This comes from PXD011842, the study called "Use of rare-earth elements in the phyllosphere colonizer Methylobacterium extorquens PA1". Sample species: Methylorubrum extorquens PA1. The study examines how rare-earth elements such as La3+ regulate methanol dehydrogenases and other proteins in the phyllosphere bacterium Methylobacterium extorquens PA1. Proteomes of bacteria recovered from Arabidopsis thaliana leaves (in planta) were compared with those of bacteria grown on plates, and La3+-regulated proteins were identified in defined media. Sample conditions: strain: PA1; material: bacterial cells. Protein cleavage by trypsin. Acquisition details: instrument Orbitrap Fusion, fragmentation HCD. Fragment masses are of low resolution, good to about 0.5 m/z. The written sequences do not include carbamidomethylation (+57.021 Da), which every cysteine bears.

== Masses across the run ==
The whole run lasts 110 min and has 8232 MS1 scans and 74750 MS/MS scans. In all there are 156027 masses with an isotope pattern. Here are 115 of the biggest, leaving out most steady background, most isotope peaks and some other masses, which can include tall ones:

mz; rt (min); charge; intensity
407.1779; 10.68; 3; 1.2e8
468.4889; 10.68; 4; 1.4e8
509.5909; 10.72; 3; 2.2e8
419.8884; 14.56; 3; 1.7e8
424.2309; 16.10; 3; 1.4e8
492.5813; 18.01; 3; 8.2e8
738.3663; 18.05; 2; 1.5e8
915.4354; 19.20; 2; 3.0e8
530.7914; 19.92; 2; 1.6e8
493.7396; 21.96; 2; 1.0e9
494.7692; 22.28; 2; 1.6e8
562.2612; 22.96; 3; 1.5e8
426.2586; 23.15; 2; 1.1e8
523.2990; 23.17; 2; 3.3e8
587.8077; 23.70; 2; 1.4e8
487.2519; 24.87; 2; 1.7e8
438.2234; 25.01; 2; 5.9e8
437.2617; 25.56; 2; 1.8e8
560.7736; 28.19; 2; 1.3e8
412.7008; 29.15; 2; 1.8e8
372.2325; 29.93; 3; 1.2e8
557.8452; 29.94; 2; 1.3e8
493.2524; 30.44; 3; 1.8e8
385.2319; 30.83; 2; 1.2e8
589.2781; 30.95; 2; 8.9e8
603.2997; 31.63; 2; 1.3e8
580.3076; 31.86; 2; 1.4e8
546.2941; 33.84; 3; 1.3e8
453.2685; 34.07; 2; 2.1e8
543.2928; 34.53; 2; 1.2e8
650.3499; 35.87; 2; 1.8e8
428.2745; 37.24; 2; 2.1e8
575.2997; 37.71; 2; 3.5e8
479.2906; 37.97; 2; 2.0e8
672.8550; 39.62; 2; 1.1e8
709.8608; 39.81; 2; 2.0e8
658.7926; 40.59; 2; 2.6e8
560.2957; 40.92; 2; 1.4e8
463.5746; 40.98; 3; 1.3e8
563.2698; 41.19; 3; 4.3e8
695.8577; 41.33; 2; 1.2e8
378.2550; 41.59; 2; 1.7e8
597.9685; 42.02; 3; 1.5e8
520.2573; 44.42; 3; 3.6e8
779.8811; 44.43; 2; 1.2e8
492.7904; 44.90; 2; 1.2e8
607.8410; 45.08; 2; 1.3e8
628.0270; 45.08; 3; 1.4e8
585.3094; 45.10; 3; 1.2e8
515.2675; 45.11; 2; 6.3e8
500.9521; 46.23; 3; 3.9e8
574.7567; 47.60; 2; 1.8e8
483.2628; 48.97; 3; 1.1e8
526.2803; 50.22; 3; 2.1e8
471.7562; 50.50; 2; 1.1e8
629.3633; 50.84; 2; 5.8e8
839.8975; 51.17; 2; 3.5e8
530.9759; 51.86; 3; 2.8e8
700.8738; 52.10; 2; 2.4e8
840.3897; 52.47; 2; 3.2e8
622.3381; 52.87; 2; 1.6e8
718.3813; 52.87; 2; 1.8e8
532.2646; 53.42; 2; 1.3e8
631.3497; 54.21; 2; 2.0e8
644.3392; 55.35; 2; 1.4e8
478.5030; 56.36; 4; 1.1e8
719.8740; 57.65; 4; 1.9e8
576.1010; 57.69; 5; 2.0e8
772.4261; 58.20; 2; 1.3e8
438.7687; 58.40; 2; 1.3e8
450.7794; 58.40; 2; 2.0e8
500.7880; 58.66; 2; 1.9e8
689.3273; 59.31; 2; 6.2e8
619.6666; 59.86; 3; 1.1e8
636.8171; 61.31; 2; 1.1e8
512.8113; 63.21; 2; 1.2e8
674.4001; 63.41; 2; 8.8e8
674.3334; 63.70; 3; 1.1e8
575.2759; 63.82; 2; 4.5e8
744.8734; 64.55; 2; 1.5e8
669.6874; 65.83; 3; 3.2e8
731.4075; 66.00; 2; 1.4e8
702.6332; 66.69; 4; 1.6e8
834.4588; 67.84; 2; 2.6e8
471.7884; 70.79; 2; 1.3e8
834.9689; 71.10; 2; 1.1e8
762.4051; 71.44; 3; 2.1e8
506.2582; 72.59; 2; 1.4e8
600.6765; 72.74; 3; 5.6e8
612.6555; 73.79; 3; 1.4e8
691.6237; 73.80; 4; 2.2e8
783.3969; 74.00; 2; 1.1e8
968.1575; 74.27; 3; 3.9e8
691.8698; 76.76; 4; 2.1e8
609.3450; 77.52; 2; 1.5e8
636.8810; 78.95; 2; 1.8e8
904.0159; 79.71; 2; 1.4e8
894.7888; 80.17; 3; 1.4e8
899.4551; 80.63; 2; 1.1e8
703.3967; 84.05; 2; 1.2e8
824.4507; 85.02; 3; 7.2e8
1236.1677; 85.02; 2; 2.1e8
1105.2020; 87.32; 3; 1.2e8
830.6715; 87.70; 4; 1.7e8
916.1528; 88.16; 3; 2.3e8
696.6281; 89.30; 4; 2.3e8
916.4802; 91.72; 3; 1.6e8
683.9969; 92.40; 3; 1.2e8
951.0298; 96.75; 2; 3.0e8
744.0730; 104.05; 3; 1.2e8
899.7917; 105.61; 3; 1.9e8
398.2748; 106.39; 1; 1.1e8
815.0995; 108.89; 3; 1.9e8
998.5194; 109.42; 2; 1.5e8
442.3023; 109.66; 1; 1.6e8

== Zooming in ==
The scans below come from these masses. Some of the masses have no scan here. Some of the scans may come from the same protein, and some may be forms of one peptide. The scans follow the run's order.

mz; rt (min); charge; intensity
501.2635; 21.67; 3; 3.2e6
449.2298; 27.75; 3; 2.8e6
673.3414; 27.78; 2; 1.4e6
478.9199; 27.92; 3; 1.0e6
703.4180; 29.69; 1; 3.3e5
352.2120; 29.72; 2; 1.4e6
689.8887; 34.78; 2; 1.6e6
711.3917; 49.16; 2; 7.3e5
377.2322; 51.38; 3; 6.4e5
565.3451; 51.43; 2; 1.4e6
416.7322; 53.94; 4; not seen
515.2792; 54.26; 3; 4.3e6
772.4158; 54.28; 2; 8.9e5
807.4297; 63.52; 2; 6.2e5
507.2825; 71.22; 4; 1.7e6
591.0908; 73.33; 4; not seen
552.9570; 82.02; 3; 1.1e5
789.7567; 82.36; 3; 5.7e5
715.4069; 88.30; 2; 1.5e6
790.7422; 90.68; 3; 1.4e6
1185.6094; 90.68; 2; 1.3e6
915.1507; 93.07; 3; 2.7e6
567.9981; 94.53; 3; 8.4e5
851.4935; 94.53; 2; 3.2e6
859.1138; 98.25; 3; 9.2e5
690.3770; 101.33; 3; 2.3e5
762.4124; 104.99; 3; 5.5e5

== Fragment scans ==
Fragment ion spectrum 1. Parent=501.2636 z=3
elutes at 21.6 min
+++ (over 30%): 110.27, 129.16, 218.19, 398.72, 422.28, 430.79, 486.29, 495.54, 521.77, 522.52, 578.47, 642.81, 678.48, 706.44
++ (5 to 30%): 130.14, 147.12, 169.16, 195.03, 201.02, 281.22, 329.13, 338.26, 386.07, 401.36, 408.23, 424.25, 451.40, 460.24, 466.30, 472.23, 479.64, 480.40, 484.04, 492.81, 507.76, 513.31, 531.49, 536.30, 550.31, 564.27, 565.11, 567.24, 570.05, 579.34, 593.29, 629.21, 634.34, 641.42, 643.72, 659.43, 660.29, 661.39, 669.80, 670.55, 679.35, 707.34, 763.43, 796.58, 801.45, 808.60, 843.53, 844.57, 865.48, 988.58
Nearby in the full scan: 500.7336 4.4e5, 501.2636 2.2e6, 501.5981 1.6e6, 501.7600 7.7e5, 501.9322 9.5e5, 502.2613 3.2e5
Fragment matches:
  147.12 y1 +K
  218.19 y2 +A
  460.24 y4 +LE
  531.49 y5 +A
  659.43 y6 +Q
  796.58 y7 +H
  398.72 y7²⁺
  484.04 y9²⁺ +GL
  536.30 b4
  593.29 b5 +G
  706.44 b6 +L
  843.53 b7 +H
  422.28 b7²⁺
  486.29 b8²⁺ +Q
  521.77 b9²⁺ +A
  578.47 b10²⁺ +L
  642.81 b11²⁺ +E
  678.48 b12²⁺ +A
  329.13 y3-H2O
  641.42 y6-H2O
  129.16 a1 or y1-H2O
  495.54 precursor-H2O³⁺
  110.27 imm H
  660.29 y6+i
  707.34 b6+i
  844.57 b7+i
Suggested sequence: RYSEGLHQALEAK
Probability correct: 99%
From: Protein translocase subunit SecA (secA, B7KUB4, Methylorubrum extorquens)

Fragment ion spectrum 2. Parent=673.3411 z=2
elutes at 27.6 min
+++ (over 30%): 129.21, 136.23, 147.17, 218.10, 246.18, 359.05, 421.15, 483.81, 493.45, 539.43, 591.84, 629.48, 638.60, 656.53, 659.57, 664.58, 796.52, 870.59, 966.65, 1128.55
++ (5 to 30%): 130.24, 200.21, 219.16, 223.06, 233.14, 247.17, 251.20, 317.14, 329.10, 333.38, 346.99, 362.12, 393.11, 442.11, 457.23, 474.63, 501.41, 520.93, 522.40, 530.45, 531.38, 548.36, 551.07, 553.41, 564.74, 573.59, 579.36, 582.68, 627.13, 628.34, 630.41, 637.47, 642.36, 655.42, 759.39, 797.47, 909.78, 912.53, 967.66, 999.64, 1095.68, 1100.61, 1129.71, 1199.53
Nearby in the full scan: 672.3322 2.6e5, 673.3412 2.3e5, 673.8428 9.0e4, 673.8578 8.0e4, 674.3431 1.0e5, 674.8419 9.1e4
Relative to scan 1, the neutral mass is about 156.10 Da lighter. Shared peaks include scan 1's y1, y2, y5, y6, y7 and y9²⁺.
Fragment matches:
  147.17 y1 +K
  218.10 y2 +A
  531.38 y5 +ALE
  659.57 y6 +Q
  796.52 y7 +H
  966.65 y9 +GL
  483.81 y9²⁺
  1095.68 y10 +E
  548.36 y10²⁺
  591.84 y11²⁺ +S
  251.20 b2 +YS
  999.64 b9
  1128.55 b10 +E
  1199.53 b11 +A
  129.21 y1-H2O
  200.21 y2-H2O
  233.14 b2-H2O
  362.12 b3-H2O
  522.40 a5
  1100.61 a10
  664.58 precursor-H2O²⁺
  967.66 y9+i
  1129.71 b10+i
Suggested sequence: YSEGLHQALEAK
Probability correct: 99%
From: Protein translocase subunit SecA (secA, B7KUB4, Methylorubrum extorquens)

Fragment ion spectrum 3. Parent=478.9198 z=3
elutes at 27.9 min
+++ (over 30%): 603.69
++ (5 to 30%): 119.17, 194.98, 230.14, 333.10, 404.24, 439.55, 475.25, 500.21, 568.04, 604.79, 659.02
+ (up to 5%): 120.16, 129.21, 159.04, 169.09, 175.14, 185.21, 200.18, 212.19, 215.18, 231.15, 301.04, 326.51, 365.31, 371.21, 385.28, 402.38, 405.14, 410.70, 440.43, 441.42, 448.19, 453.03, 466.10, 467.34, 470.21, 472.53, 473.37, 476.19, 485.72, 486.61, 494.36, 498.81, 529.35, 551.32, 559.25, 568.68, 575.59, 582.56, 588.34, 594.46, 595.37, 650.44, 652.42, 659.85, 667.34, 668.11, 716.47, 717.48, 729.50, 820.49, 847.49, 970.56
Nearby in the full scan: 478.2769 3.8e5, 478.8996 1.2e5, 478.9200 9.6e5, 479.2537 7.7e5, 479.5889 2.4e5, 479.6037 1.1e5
Fragment matches:
  175.14 y1 +R
  333.10 y3 +GT
  404.24 y4 +A
  475.25 y5 +A
  588.34 y6 +L
  494.36 y9²⁺ +RDQ
  568.04 y10²⁺ +F
  603.69 y11²⁺ +A
  667.34 y12²⁺ +Q
  230.14 b2 +TQ
  301.04 b3 +A
  448.19 b4 +F
  659.02 y12-NH3²⁺
  212.19 b2-H2O
Suggested sequence: TQAFRDQLAAGTR
Probability correct: 99%
From: a variant or close relative of Protein translocase subunit SecA (secA, B7KUB4, Methylorubrum extorquens)

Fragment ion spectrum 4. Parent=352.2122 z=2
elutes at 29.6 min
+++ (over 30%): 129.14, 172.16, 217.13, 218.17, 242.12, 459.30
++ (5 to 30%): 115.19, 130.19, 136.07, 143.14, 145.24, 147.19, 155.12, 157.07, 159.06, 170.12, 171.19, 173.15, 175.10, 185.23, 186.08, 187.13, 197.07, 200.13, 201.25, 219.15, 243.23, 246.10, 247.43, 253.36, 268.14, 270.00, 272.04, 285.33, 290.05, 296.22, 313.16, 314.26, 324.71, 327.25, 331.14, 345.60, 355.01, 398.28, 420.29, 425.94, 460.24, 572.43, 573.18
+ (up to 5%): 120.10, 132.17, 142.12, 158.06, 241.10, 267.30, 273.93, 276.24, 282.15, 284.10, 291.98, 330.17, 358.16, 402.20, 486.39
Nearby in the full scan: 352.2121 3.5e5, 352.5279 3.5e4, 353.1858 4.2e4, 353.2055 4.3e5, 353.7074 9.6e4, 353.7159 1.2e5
Fragment matches:
  147.19 y1 +K
  218.17 y2 +A
  331.14 y3 +L
  402.20 y4 +A
  459.30 y5 +G
  572.43 y6 +L
  129.14 y1-H2O
  200.13 y2-H2O
  313.16 y3-H2O
  284.10 b3-H2O
  217.13 a2
  460.24 y5+i
Suggested sequence: MLGALAK
Probability correct: 99%
From: Protein translocase subunit SecA (secA, B7KUB4, Methylorubrum extorquens)

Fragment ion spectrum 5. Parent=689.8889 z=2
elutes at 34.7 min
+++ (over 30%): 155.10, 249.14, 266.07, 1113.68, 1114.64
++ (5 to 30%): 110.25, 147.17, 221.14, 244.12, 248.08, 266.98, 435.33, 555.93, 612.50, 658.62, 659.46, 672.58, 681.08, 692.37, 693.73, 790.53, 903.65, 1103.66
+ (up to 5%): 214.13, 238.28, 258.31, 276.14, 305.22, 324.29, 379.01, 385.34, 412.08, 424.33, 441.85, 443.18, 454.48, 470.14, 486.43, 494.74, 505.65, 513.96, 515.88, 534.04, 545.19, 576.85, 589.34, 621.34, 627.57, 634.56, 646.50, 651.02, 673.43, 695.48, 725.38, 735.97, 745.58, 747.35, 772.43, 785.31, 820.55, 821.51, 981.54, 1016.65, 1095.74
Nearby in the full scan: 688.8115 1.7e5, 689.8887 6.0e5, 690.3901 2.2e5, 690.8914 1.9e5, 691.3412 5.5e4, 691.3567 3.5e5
Fragment matches:
  147.17 y1 +K
  276.14 y2 +E
  634.56 y6
  790.53 y8 +VG
  1016.65 y10 +IL
  1113.68 y11 +P
  266.07 b2 +HQ
  589.34 b5 +PIL
  745.58 b7 +VG
  1103.66 b11
  258.31 y2-H2O
  772.43 y8-H2O
  1095.74 y11-H2O
  612.50 y12-H2O²⁺
  248.08 b2-H2O
  249.14 b2-NH3
  238.28 a2
  681.08 precursor-H2O²⁺
  1114.64 y11+i
Suggested sequence: HQPILVGTGSIEK
Probability correct: 99%
From: Protein translocase subunit SecA (secA, B7KUB4, Methylorubrum extorquens)

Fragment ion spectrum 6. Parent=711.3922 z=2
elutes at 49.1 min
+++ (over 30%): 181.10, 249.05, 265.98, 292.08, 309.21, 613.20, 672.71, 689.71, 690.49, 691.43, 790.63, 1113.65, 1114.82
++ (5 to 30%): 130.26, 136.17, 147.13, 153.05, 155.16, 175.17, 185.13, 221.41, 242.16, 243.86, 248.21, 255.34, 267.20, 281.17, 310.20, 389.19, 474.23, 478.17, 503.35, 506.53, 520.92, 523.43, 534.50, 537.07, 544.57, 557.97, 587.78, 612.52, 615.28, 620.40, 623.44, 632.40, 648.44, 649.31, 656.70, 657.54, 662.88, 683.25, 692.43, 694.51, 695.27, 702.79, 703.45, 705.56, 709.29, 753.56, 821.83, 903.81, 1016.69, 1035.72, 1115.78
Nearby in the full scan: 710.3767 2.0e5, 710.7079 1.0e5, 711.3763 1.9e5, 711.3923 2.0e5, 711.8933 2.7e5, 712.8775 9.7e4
Against scan 5, the neutral mass is about 43.01 Da heavier. Recurring here: scan 5's y1, y8, y10 and y11. Moved by the same mass: scan 5's b2 to 309.21, b5 to 632.40.
Fragment matches:
  147.13 y1 +K
  691.43 y7
  790.63 y8 +V
  1016.69 y10 +IL
  1113.65 y11 +P
  181.10 b1 +[Carbamyl]-H
  309.21 b2 +Q
  632.40 b5 +PIL
  292.08 b2-NH3
  615.28 b5-NH3
  153.05 a1
  281.17 a2
  389.19 b3-NH3 or y3
Suggested sequence: [Carbamyl]-HQPILVGTGSIEK
Probability correct: 85%
Not ruled out: other, probability 15%
From: Protein translocase subunit SecA (secA, B7KUB4, Methylorubrum extorquens)

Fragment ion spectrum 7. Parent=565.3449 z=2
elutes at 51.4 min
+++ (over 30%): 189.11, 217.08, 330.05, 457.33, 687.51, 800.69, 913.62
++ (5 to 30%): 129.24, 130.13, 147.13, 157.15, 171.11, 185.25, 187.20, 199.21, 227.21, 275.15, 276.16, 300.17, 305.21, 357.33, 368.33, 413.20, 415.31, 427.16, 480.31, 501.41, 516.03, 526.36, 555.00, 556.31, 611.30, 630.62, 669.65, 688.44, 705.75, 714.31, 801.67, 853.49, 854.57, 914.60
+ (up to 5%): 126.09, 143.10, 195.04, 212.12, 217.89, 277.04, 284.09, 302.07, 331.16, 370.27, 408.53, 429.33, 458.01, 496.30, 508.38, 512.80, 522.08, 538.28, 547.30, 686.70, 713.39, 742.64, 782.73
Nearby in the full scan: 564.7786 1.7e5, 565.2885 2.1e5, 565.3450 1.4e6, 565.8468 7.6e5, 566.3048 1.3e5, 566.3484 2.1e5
Fragment matches:
  147.13 y1 +K
  275.15 y2 +K
  501.41 y4 +LL
  687.51 y6 +GE
  800.69 y7 +I
  913.62 y8 +L
  457.33 y8²⁺
  217.08 b2 +SE
  330.05 b3 +L
  370.27 y3-H2O
  199.21 b2-H2O
  611.30 b6-H2O
  189.11 a2
  302.07 a3
  415.31 a4
  556.31 precursor-H2O²⁺
  688.44 y6+i
  801.67 y7+i
  914.60 y8+i
Suggested sequence: SELIGELLKK
Probability correct: 99%
From: Protein translocase subunit SecA (secA, B7KUB4, Methylorubrum extorquens)

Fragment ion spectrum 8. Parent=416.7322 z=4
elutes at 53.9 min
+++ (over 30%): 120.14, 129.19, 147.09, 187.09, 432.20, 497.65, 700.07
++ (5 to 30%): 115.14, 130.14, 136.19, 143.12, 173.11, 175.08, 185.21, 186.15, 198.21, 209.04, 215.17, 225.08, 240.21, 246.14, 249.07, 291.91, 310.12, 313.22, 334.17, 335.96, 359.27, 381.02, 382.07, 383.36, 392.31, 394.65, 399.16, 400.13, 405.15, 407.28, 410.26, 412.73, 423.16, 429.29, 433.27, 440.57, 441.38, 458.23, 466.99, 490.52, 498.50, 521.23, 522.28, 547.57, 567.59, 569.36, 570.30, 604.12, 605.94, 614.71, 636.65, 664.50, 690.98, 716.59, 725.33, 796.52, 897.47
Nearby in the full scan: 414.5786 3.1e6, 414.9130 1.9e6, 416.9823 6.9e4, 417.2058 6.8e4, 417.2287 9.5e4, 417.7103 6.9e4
Fragment matches:
  147.09 y1 +K
  246.14 y2 +V
  359.27 y3 +I
  522.28 y4 +Y
  497.65 y8²⁺
  209.04 b2 +AH
  310.12 b3 +T
  423.16 b4 +L
  570.30 b5 +F
  129.19 y1-H2O
  405.15 b4-H2O
  120.14 imm F
  136.19 imm Y
Suggested sequence: AHTLFTLDKDYIVK
Probability correct: 99%
From: Protein translocase subunit SecA (secA, B7KUB4, Methylorubrum extorquens)

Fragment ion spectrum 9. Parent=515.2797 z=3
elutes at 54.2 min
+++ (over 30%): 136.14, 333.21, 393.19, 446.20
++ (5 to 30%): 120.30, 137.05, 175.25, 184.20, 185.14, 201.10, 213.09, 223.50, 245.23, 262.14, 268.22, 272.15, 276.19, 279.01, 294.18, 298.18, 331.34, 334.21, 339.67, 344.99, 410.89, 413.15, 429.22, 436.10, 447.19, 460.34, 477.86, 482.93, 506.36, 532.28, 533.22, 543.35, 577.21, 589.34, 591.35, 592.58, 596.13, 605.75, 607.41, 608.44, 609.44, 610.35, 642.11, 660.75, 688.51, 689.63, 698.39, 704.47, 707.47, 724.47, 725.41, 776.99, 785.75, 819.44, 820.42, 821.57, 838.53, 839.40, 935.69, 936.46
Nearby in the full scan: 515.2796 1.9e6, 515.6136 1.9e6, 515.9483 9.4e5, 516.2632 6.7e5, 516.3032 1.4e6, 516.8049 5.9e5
Fragment matches:
  175.25 y1 +R
  262.14 y2 +S
  333.21 y3 +A
  446.20 y4 +L
  609.44 y5 +Y
  724.47 y6 +D
  838.53 y7 +N
  294.18 b3 +GVH
  393.19 b4 +V
  506.36 b5 +I
  607.41 b6 +T
  935.69 b9 +VND
  642.11 b12²⁺ +YLA
  429.22 y4-NH3
  591.35 y5-H2O
  707.47 y6-NH3
  276.19 b3-H2O
  589.34 b6-H2O
  688.51 b7-H2O
  344.99 b7-H2O²⁺
  410.89 b8²⁺ or y7-H2O²⁺
  136.14 imm Y
  447.19 y4+i
  608.44 b6+i
  689.63 b7-H2O+i
  725.41 y6+i
  839.40 y7+i
Suggested sequence: GVHVITVNDYLASR
Probability correct: 99%
From: Protein translocase subunit SecA (secA, B7KUB4, Methylorubrum extorquens)

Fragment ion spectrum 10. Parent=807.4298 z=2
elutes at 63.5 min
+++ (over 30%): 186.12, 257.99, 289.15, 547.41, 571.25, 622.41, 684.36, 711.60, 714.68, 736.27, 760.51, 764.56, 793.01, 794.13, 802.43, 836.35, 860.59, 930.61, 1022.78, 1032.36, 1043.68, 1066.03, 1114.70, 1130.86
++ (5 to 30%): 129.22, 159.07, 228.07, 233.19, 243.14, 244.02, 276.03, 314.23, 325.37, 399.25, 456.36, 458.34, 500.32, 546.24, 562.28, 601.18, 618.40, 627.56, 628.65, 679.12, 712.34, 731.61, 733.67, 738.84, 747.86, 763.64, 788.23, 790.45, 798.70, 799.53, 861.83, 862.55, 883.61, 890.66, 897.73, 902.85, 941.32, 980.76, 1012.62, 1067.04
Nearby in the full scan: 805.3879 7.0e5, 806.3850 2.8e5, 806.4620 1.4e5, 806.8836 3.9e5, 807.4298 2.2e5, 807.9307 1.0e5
Fragment matches:
  289.15 y2 +NR
  802.43 y7
  930.61 y8 +K
  1043.68 y9 +L
  1114.70 y10 +A
  622.41 y11²⁺ +E
  679.12 y12²⁺ +I
  714.68 y13²⁺ +A
  257.99 b3 +DAA
  500.32 b5 +IE
  571.25 b6 +A
  684.36 b7 +L
  883.61 b9 +KA
  1012.62 b10 +E
  159.07 a2
  798.70 precursor-H2O²⁺
Suggested sequence: DAAIEALKAEIAENR
Probability correct: 99%
From: a variant or close relative of Protein translocase subunit SecA (secA, B7KUB4, Methylorubrum extorquens)

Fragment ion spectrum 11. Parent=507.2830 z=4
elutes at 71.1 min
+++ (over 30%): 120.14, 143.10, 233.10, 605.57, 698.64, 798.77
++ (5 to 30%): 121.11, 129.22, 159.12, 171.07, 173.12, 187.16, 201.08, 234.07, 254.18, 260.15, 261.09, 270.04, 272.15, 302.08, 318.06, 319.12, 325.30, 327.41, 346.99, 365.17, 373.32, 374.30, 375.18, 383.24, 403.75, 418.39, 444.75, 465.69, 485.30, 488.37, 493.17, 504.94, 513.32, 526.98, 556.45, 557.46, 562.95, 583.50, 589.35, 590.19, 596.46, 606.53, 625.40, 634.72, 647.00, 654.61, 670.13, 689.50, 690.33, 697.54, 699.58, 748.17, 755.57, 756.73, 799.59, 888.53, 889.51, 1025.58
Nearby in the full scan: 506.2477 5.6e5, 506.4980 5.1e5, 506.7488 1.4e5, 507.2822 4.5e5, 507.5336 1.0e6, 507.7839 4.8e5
Fragment matches:
  488.37 y4
  888.53 y8
  444.75 y8²⁺
  1025.58 y9 +H
  513.32 y9²⁺
  562.95 y10²⁺ +V
  670.13 y12²⁺ +TI
  698.64 y13²⁺ +G
  748.17 y14²⁺ +V
  261.09 b2 +FL
  318.06 b3 +G
  689.50 y13-H2O²⁺
  233.10 a2
  589.35 b12-H2O²⁺ or y17³⁺
  798.77 y15²⁺ or b16²⁺
  120.14 imm F
Suggested sequence: FLGLTVGTIVHGLDDGQRK
Probability correct: 99%
From: Protein translocase subunit SecA (secA, B7KUB4, Methylorubrum extorquens)

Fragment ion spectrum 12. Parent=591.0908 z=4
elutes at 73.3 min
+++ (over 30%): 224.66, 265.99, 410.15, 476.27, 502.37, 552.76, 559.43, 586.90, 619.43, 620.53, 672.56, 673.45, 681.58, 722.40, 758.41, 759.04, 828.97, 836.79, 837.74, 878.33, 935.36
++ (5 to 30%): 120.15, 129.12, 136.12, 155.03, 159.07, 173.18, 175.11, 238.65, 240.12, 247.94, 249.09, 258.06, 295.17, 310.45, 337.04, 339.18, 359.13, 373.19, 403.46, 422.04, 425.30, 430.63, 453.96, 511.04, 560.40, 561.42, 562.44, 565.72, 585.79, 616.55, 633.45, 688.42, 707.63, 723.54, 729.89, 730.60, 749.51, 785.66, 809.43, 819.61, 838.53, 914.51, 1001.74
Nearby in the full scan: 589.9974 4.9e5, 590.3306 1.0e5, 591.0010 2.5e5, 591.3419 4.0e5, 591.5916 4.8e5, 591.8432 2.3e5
Fragment matches:
  502.37 y4
  559.43 y5 +G
  672.56 y6 +I
  337.04 y6²⁺
  785.66 y7 +L
  914.51 y8 +E
  1001.74 y9 +S
  729.89 y13²⁺
  758.41 y14²⁺ +G
  809.43 y15²⁺ +T
  837.74 y16²⁺ +G
  265.99 b2 +HQ
  476.27 b4 +PI
  238.65 b4²⁺
  295.17 b5²⁺ +L
  688.42 b6 +V
  552.76 b11²⁺
  129.12 y1-H2O
  373.19 y3 or b7²⁺
  586.90 precursor-H2O⁴⁺
Suggested sequence: HQPILVGTGSIEKSELIGELLK
Probability correct: 99%
From: Protein translocase subunit SecA (secA, B7KUB4, Methylorubrum extorquens)

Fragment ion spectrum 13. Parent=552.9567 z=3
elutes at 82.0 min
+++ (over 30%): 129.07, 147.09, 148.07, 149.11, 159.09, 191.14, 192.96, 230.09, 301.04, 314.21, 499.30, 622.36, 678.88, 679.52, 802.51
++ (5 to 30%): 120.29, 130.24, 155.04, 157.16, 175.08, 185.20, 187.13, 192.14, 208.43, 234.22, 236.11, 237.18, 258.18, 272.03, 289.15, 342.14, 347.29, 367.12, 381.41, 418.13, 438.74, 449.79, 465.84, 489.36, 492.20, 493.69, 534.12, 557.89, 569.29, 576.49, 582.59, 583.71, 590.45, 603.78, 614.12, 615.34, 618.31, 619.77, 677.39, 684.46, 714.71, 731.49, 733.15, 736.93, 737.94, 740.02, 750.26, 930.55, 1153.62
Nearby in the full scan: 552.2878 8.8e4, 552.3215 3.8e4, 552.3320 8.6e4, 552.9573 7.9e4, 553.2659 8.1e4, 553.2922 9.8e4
Relative to scan 10, this peptide measures about 43.00 Da heavier. Shared peaks include that scan's y2, y7, y8, y11²⁺, y12²⁺ and y13²⁺. Moved by the same mass: scan 10's b3 to 301.04.
Fragment matches:
  175.08 y1 +R
  289.15 y2 +N
  418.13 y3 +E
  489.36 y4 +A
  731.49 y6 +EI
  802.51 y7 +A
  930.55 y8 +K
  465.84 y8²⁺
  557.89 y10²⁺ +AL
  622.36 y11²⁺ +E
  678.88 y12²⁺ +I
  714.71 y13²⁺ +A
  750.26 y14²⁺ +A
  159.09 b1 +[Carbamyl]-D
  230.09 b2 +A
  301.04 b3 +A
  157.16 y1-H2O
Suggested sequence: [Carbamyl]-DAAIEALKAEIAENR
Probability correct: 90%
From: a variant or close relative of Protein translocase subunit SecA (secA, B7KUB4, Methylorubrum extorquens)

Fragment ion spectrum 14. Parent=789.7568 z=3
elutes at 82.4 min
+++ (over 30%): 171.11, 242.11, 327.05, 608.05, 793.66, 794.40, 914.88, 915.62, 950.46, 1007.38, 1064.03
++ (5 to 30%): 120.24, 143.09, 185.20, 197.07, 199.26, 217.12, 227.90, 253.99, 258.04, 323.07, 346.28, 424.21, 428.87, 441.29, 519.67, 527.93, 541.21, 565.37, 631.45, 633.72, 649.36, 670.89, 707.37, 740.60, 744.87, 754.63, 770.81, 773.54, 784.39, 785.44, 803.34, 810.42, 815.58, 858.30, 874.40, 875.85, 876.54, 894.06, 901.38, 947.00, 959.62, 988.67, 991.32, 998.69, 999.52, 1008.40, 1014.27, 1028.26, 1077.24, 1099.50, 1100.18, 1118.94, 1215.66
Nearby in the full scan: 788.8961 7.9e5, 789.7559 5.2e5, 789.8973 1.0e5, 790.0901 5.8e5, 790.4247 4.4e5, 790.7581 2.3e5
Fragment matches:
  773.54 y6
  744.87 y13²⁺
  793.66 y14²⁺ +P
  858.30 y15²⁺ +E
  914.88 y16²⁺ +L
  950.46 y17²⁺ +A
  1007.38 y18²⁺ +N
  1064.03 y19²⁺ +I
  1099.50 y20²⁺ +A
  171.11 b2 +VA
  242.11 b3 +A
  740.60 b15²⁺
  631.45 b13-H2O²⁺
  143.09 a2
  441.29 a5
Suggested sequence: VAAINALEPEISALSDEELRAR
Probability correct: 99%
From: Protein translocase subunit SecA (secA, B7KUB4, Methylorubrum extorquens) (or a close relative)

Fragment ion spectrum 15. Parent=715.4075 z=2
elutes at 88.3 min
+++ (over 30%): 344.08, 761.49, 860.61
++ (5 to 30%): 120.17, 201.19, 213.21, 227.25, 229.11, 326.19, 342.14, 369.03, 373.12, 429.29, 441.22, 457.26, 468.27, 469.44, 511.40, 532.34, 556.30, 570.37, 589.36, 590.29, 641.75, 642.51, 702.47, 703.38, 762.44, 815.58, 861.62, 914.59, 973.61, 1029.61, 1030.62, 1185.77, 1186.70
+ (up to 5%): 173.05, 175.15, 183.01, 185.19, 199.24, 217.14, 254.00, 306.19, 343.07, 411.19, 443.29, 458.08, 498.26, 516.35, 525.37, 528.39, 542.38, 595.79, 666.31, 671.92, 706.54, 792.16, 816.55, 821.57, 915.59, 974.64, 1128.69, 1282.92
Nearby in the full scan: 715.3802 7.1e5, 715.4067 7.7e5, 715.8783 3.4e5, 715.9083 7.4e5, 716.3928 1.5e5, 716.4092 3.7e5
Fragment matches:
  175.15 y1 +R
  761.49 y7
  860.61 y8 +V
  973.61 y9 +L
  229.11 b2 +LD
  344.08 b3 +D
  457.26 b4 +L
  570.37 b5 +L
  326.19 b3-H2O
  201.19 a2
  542.38 a5
  1128.69 a11
  429.29 a4 or y4-NH3
  706.54 precursor-H2O²⁺
  120.17 imm F
  458.08 b4+i
  762.44 y7+i
  861.62 y8+i
  974.64 y9+i
Suggested sequence: LDDLLVPAFATVR
Probability correct: 99%
From: Protein translocase subunit SecA (secA, B7KUB4, Methylorubrum extorquens)

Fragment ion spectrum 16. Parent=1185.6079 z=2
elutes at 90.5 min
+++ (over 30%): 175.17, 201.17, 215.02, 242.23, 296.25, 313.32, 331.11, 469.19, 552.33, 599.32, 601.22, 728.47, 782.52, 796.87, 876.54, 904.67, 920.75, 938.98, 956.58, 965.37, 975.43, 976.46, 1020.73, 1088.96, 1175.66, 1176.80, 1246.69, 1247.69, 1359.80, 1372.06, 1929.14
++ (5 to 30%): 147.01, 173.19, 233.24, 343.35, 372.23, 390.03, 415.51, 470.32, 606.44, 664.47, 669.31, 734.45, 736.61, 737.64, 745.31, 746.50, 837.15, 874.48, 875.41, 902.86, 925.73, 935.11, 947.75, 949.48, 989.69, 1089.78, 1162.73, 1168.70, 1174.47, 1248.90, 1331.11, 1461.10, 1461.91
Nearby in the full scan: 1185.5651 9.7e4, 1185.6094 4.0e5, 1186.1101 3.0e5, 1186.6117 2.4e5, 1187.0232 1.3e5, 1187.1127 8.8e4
Fragment matches:
  175.17 y1 +R
  599.32 y4 +NYF
  874.48 y6 +FQ
  975.43 y7 +T
  1175.66 y9 +SI
  1246.69 y10 +A
  1359.80 y11 +L
  1929.14 y16
  965.37 y16²⁺
  201.17 b2 +VT
  782.52 b7
  296.25 b3-H2O
  173.19 a2
Suggested sequence: VTIQPENQTLASITFQNYFR
Probability correct: 99%
From: Protein translocase subunit SecA (secA, B7KUB4, Methylorubrum extorquens)

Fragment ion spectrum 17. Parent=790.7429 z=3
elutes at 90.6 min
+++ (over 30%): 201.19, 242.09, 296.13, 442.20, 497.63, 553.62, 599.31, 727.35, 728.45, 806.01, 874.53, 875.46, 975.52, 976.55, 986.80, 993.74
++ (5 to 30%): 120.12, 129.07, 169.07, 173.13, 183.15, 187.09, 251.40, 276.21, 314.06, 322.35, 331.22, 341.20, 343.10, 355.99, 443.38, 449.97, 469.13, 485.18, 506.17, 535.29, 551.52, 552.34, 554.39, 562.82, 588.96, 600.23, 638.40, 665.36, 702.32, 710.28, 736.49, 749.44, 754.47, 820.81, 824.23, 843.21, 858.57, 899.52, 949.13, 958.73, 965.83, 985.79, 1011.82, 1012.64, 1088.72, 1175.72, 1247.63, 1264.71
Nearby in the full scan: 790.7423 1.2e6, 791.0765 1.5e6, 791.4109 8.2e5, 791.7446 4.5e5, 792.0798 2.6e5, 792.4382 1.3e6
The same neutral mass as scan 16, at another charge and at about the same time. Shared peaks include scan 16's b2, y4, y6, y7 and y9.
Fragment matches:
  322.35 y2 +FR
  485.18 y3 +Y
  599.31 y4 +N
  727.35 y5 +Q
  874.53 y6 +F
  975.52 y7 +T
  1088.72 y8 +I
  1175.72 y9 +S
  201.19 b2 +VT
  314.06 b3 +I
  442.20 b4 +Q
  562.82 b10²⁺
  710.28 y5-NH3
  183.15 b2-H2O
  1264.71 b12-H2O
  173.13 a2
  754.47 a7
  120.12 imm F
  443.38 b4+i
  875.46 y6+i
Suggested sequence: VTIQPENQTLASITFQNYFR
Probability correct: 99%
From: Protein translocase subunit SecA (secA, B7KUB4, Methylorubrum extorquens)

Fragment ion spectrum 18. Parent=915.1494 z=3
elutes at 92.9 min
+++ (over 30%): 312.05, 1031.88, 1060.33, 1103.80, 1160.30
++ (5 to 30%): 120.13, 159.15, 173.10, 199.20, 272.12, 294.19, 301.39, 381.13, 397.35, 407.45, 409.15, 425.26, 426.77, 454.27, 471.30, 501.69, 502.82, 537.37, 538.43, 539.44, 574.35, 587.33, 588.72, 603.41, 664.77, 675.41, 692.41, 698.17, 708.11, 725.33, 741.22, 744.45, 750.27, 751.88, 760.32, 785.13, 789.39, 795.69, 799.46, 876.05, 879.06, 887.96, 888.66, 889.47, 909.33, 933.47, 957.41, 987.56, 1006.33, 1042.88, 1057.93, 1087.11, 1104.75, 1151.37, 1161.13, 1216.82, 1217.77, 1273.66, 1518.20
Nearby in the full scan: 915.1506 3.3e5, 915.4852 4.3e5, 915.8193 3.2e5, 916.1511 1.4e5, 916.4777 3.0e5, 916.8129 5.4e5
Fragment matches:
  272.12 y2 +PR
  603.41 y5 +TVM
  888.66 y8 +AVD
  987.56 y9 +V
  876.05 y15²⁺
  933.47 y16²⁺ +D
  1031.88 y18²⁺ +PV
  1060.33 y19²⁺ +G
  1103.80 y20²⁺ +S
  1160.30 y21²⁺ +I
  1216.82 y22²⁺ +I
  1273.66 y23²⁺ +L
  199.20 b2 +TP
  312.05 b3 +L
  425.26 b4 +I
  538.43 b5 +I
  741.22 b14²⁺
  879.06 b16²⁺ +LY
  799.46 y7-H2O
  294.19 b3-H2O
  407.45 b4-H2O
  397.35 a4
  909.33 precursor-H2O³⁺
  889.47 y8+i
Suggested sequence: TPLIISGPVDDRSELYVAVDTVMPR
Probability correct: 99%
From: Protein translocase subunit SecA (secA, B7KUB4, Methylorubrum extorquens)

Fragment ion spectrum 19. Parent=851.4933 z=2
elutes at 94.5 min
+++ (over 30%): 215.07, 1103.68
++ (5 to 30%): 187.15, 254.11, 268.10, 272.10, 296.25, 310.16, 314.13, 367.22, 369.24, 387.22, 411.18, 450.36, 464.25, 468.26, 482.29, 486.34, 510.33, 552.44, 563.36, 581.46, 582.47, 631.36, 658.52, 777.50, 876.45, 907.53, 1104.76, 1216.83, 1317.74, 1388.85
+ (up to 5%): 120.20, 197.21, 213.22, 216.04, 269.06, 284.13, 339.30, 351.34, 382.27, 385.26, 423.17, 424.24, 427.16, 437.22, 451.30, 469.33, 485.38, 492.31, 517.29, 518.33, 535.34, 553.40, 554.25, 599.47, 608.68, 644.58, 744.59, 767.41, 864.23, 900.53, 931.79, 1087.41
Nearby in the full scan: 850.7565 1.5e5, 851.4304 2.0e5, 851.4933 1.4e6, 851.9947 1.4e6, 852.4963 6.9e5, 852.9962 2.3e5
Fragment matches:
  517.29 y5
  631.36 y6 +N
  907.53 y8 +YL
  1103.68 y10 +PV
  552.44 y10²⁺
  1216.83 y11 +L
  1317.74 y12 +T
  1388.85 y13 +A
  215.07 b2 +TL
  314.13 b3 +V
  385.26 b4 +A
  486.34 b5 +T
  599.47 b6 +L
  197.21 b2-H2O
  296.25 b3-H2O
  367.22 b4-H2O
  468.26 b5-H2O
  581.46 b6-H2O
  777.50 b8-H2O
  187.15 a2 or y2-NH3
  582.47 b6-H2O+i
  1104.76 y10+i
Suggested sequence: TLVATLPVYLNALEGK
Probability correct: 99%
From: Protein translocase subunit SecA (secA, B7KUB4, Methylorubrum extorquens)

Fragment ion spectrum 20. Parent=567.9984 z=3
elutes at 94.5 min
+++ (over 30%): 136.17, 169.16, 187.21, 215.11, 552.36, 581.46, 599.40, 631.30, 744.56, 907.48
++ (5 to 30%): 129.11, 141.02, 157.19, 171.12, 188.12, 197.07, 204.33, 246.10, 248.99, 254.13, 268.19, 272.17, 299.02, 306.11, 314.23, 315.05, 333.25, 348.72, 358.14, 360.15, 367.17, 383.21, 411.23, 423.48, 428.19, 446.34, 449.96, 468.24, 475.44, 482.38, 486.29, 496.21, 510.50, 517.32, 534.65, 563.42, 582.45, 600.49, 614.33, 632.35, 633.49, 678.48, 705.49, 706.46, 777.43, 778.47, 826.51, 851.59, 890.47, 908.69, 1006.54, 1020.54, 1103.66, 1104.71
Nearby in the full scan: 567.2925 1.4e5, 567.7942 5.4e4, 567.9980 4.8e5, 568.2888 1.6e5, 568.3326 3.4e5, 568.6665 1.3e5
Same neutral mass as scan 19, in a different charge state and at about the same time. Shared peaks include that scan's b3, b5, b6, y5, y6, y8, y10 and y10²⁺.
Fragment matches:
  333.25 y3 +EGK
  446.34 y4 +L
  517.32 y5 +A
  631.30 y6 +N
  907.48 y8 +YL
  1006.54 y9 +V
  1103.66 y10 +P
  552.36 y10²⁺
  215.11 b2 +TL
  314.23 b3 +V
  486.29 b5 +AT
  599.40 b6 +L
  129.11 y1-H2O
  614.33 y6-NH3
  890.47 y8-NH3
  581.46 b6-H2O
  678.48 b7-H2O
  187.21 a2
  744.56 y14²⁺ or y7
  136.17 imm Y
  582.45 b6-H2O+i
  600.49 b6+i
  632.35 y6+i
  1104.71 y10+i
Suggested sequence: TLVATLPVYLNALEGK
Probability correct: 99%
From: Protein translocase subunit SecA (secA, B7KUB4, Methylorubrum extorquens)

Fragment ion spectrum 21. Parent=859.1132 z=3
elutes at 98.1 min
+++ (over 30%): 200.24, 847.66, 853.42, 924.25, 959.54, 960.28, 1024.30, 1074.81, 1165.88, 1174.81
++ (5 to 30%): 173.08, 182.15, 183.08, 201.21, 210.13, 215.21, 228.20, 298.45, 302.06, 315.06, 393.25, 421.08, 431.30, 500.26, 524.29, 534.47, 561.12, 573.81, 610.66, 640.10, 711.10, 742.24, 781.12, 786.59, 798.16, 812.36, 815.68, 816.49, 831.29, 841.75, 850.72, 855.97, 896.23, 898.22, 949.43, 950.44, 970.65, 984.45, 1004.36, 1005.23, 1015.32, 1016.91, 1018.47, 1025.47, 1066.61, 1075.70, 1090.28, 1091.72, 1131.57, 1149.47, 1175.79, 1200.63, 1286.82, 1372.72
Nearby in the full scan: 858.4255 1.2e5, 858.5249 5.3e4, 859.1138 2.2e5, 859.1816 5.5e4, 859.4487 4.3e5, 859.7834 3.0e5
Fragment matches:
  1286.82 y11
  924.25 y16²⁺
  959.54 y17²⁺ +A
  1024.30 y18²⁺ +E
  1074.81 y19²⁺ +T
  1131.57 y20²⁺ +L
  1174.81 y21²⁺ +S
  228.20 b2 +QV
  315.06 b3 +S
  210.13 b2-H2O
  200.24 a2
  786.59 y7 or b8
  853.42 precursor-H2O³⁺
Suggested sequence: QVSLTEAGNEFIEEELRAEGILK
Probability correct: 90%
From: Protein translocase subunit SecA (secA, B7KUB4, Methylorubrum extorquens)

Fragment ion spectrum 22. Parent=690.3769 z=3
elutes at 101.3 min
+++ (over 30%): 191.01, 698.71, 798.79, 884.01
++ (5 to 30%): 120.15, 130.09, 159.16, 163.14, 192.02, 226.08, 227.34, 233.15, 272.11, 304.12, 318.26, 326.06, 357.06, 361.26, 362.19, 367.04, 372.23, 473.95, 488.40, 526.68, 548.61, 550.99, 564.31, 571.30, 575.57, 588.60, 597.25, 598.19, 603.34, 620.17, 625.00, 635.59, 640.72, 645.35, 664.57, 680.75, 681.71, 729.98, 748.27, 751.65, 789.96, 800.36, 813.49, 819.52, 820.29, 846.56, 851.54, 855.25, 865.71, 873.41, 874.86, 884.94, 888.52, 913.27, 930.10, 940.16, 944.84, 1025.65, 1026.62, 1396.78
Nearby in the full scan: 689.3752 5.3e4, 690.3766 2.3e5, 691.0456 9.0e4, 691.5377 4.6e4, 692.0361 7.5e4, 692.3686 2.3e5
Compared with scan 11, this peptide measures about 43.01 Da heavier. The peaks in common include scan 11's y4, y8, y9, y13²⁺ and y14²⁺. Moved by the same mass: scan 11's b2 to 304.12, b3 to 361.26.
Fragment matches:
  488.40 y4
  603.34 y5 +D
  888.52 y8 +GLD
  1025.65 y9 +H
  698.71 y13²⁺
  748.27 y14²⁺ +V
  798.79 y15²⁺ +T
  855.25 y16²⁺ +L
  940.16 y18²⁺ +LG
  191.01 b1 +[Carbamyl]-F
  304.12 b2 +L
  361.26 b3 +G
  575.57 b5 +LT
  620.17 b12²⁺
  130.09 y1-NH3
  813.49 y7-H2O
  163.14 a1
  120.15 imm F
  362.19 b3+i
  1026.62 y9+i
Suggested sequence: [Carbamyl]-FLGLTVGTIVHGLDDGQRK
Probability correct: 90%
From: Protein translocase subunit SecA (secA, B7KUB4, Methylorubrum extorquens)

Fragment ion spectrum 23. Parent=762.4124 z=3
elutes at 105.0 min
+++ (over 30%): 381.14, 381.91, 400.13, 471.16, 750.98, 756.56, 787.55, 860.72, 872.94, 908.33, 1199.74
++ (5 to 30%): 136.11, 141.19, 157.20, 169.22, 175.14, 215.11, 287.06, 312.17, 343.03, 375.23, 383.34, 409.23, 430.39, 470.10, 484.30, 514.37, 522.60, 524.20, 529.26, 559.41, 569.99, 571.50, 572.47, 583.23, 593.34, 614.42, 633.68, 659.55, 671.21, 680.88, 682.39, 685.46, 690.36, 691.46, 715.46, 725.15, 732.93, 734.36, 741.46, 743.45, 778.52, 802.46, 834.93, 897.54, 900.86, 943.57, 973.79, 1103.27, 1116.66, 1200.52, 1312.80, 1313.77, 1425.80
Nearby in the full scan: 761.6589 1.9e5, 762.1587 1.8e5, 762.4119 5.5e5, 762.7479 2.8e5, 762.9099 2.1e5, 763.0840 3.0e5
Relative to scan 15, this peptide measures about 855.41 Da heavier. Shared peaks include scan 15's y1, y8 and y9. Moved by the same mass: scan 15's b3 to 1199.74 (b11 here), b4 to 1312.80 (b12 here), b5 to 1425.80 (b13 here).
Fragment matches:
  175.14 y1 +R
  375.23 y3 +TV
  593.34 y5 +FA
  381.14 y7²⁺ +PA
  860.72 y8 +V
  973.79 y9 +L
  715.46 y13²⁺
  872.94 y16²⁺ +GTR
  908.33 y17²⁺ +A
  943.57 y18²⁺ +A
  287.06 b2 +[Carbamyl]-DQ
  400.13 b3 +L
  471.16 b4 +A
  1199.74 b11
  1312.80 b12 +L
  1425.80 b13 +L
  157.20 y1-H2O
  743.45 y7-H2O
  682.39 b7-H2O
  802.46 b15-H2O²⁺
  514.37 a5
  756.56 precursor-H2O³⁺
  1313.77 b12+i
Suggested sequence: [Carbamyl]-DQLAAGTRLDDLLVPAFATVR
Probability correct: 85%
Not ruled out: other, probability 15%
From: Protein translocase subunit SecA (secA, B7KUB4, Methylorubrum extorquens)

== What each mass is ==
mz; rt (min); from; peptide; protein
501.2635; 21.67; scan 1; RYSEGLHQALEAK; secA
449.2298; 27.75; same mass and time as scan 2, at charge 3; YSEGLHQALEAK; secA
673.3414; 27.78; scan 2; YSEGLHQALEAK; secA
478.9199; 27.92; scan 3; TQAFRDQLAAGTR; a variant or close relative of secA
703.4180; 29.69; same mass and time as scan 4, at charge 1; MLGALAK; secA
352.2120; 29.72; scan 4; MLGALAK; secA
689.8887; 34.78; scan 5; HQPILVGTGSIEK; secA
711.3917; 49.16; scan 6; [Carbamyl]-HQPILVGTGSIEK; secA
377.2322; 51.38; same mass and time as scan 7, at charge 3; SELIGELLKK; secA
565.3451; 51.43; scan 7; SELIGELLKK; secA
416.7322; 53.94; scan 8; AHTLFTLDKDYIVK; secA
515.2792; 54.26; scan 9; GVHVITVNDYLASR; secA
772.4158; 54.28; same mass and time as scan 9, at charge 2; GVHVITVNDYLASR; secA
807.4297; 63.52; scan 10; DAAIEALKAEIAENR; a variant or close relative of secA
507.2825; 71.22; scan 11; FLGLTVGTIVHGLDDGQRK; secA
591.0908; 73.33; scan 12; HQPILVGTGSIEKSELIGELLK; secA
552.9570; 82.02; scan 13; [Carbamyl]-DAAIEALKAEIAENR; a variant or close relative of secA
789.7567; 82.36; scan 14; VAAINALEPEISALSDEELRAR; secA (or a close relative)
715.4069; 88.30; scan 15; LDDLLVPAFATVR; secA
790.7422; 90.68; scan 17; VTIQPENQTLASITFQNYFR; secA
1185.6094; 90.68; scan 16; VTIQPENQTLASITFQNYFR; secA
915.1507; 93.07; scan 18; TPLIISGPVDDRSELYVAVDTVMPR; secA
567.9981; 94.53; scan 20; TLVATLPVYLNALEGK; secA
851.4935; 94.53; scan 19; TLVATLPVYLNALEGK; secA
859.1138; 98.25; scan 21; QVSLTEAGNEFIEEELRAEGILK; secA
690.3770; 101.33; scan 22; [Carbamyl]-FLGLTVGTIVHGLDDGQRK; secA
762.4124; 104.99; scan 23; [Carbamyl]-DQLAAGTRLDDLLVPAFATVR; secA

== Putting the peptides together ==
- Scans 1, 2, 3, 4, 5, 6, 7, 8, 9, 10, 11, 12, 13, 14, 15, 16, 17, 18, 19, 20, 21, 22 and 23: 18 peptides of Protein translocase subunit SecA (secA, B7KUB4, Methylorubrum extorquens) or of its close relatives.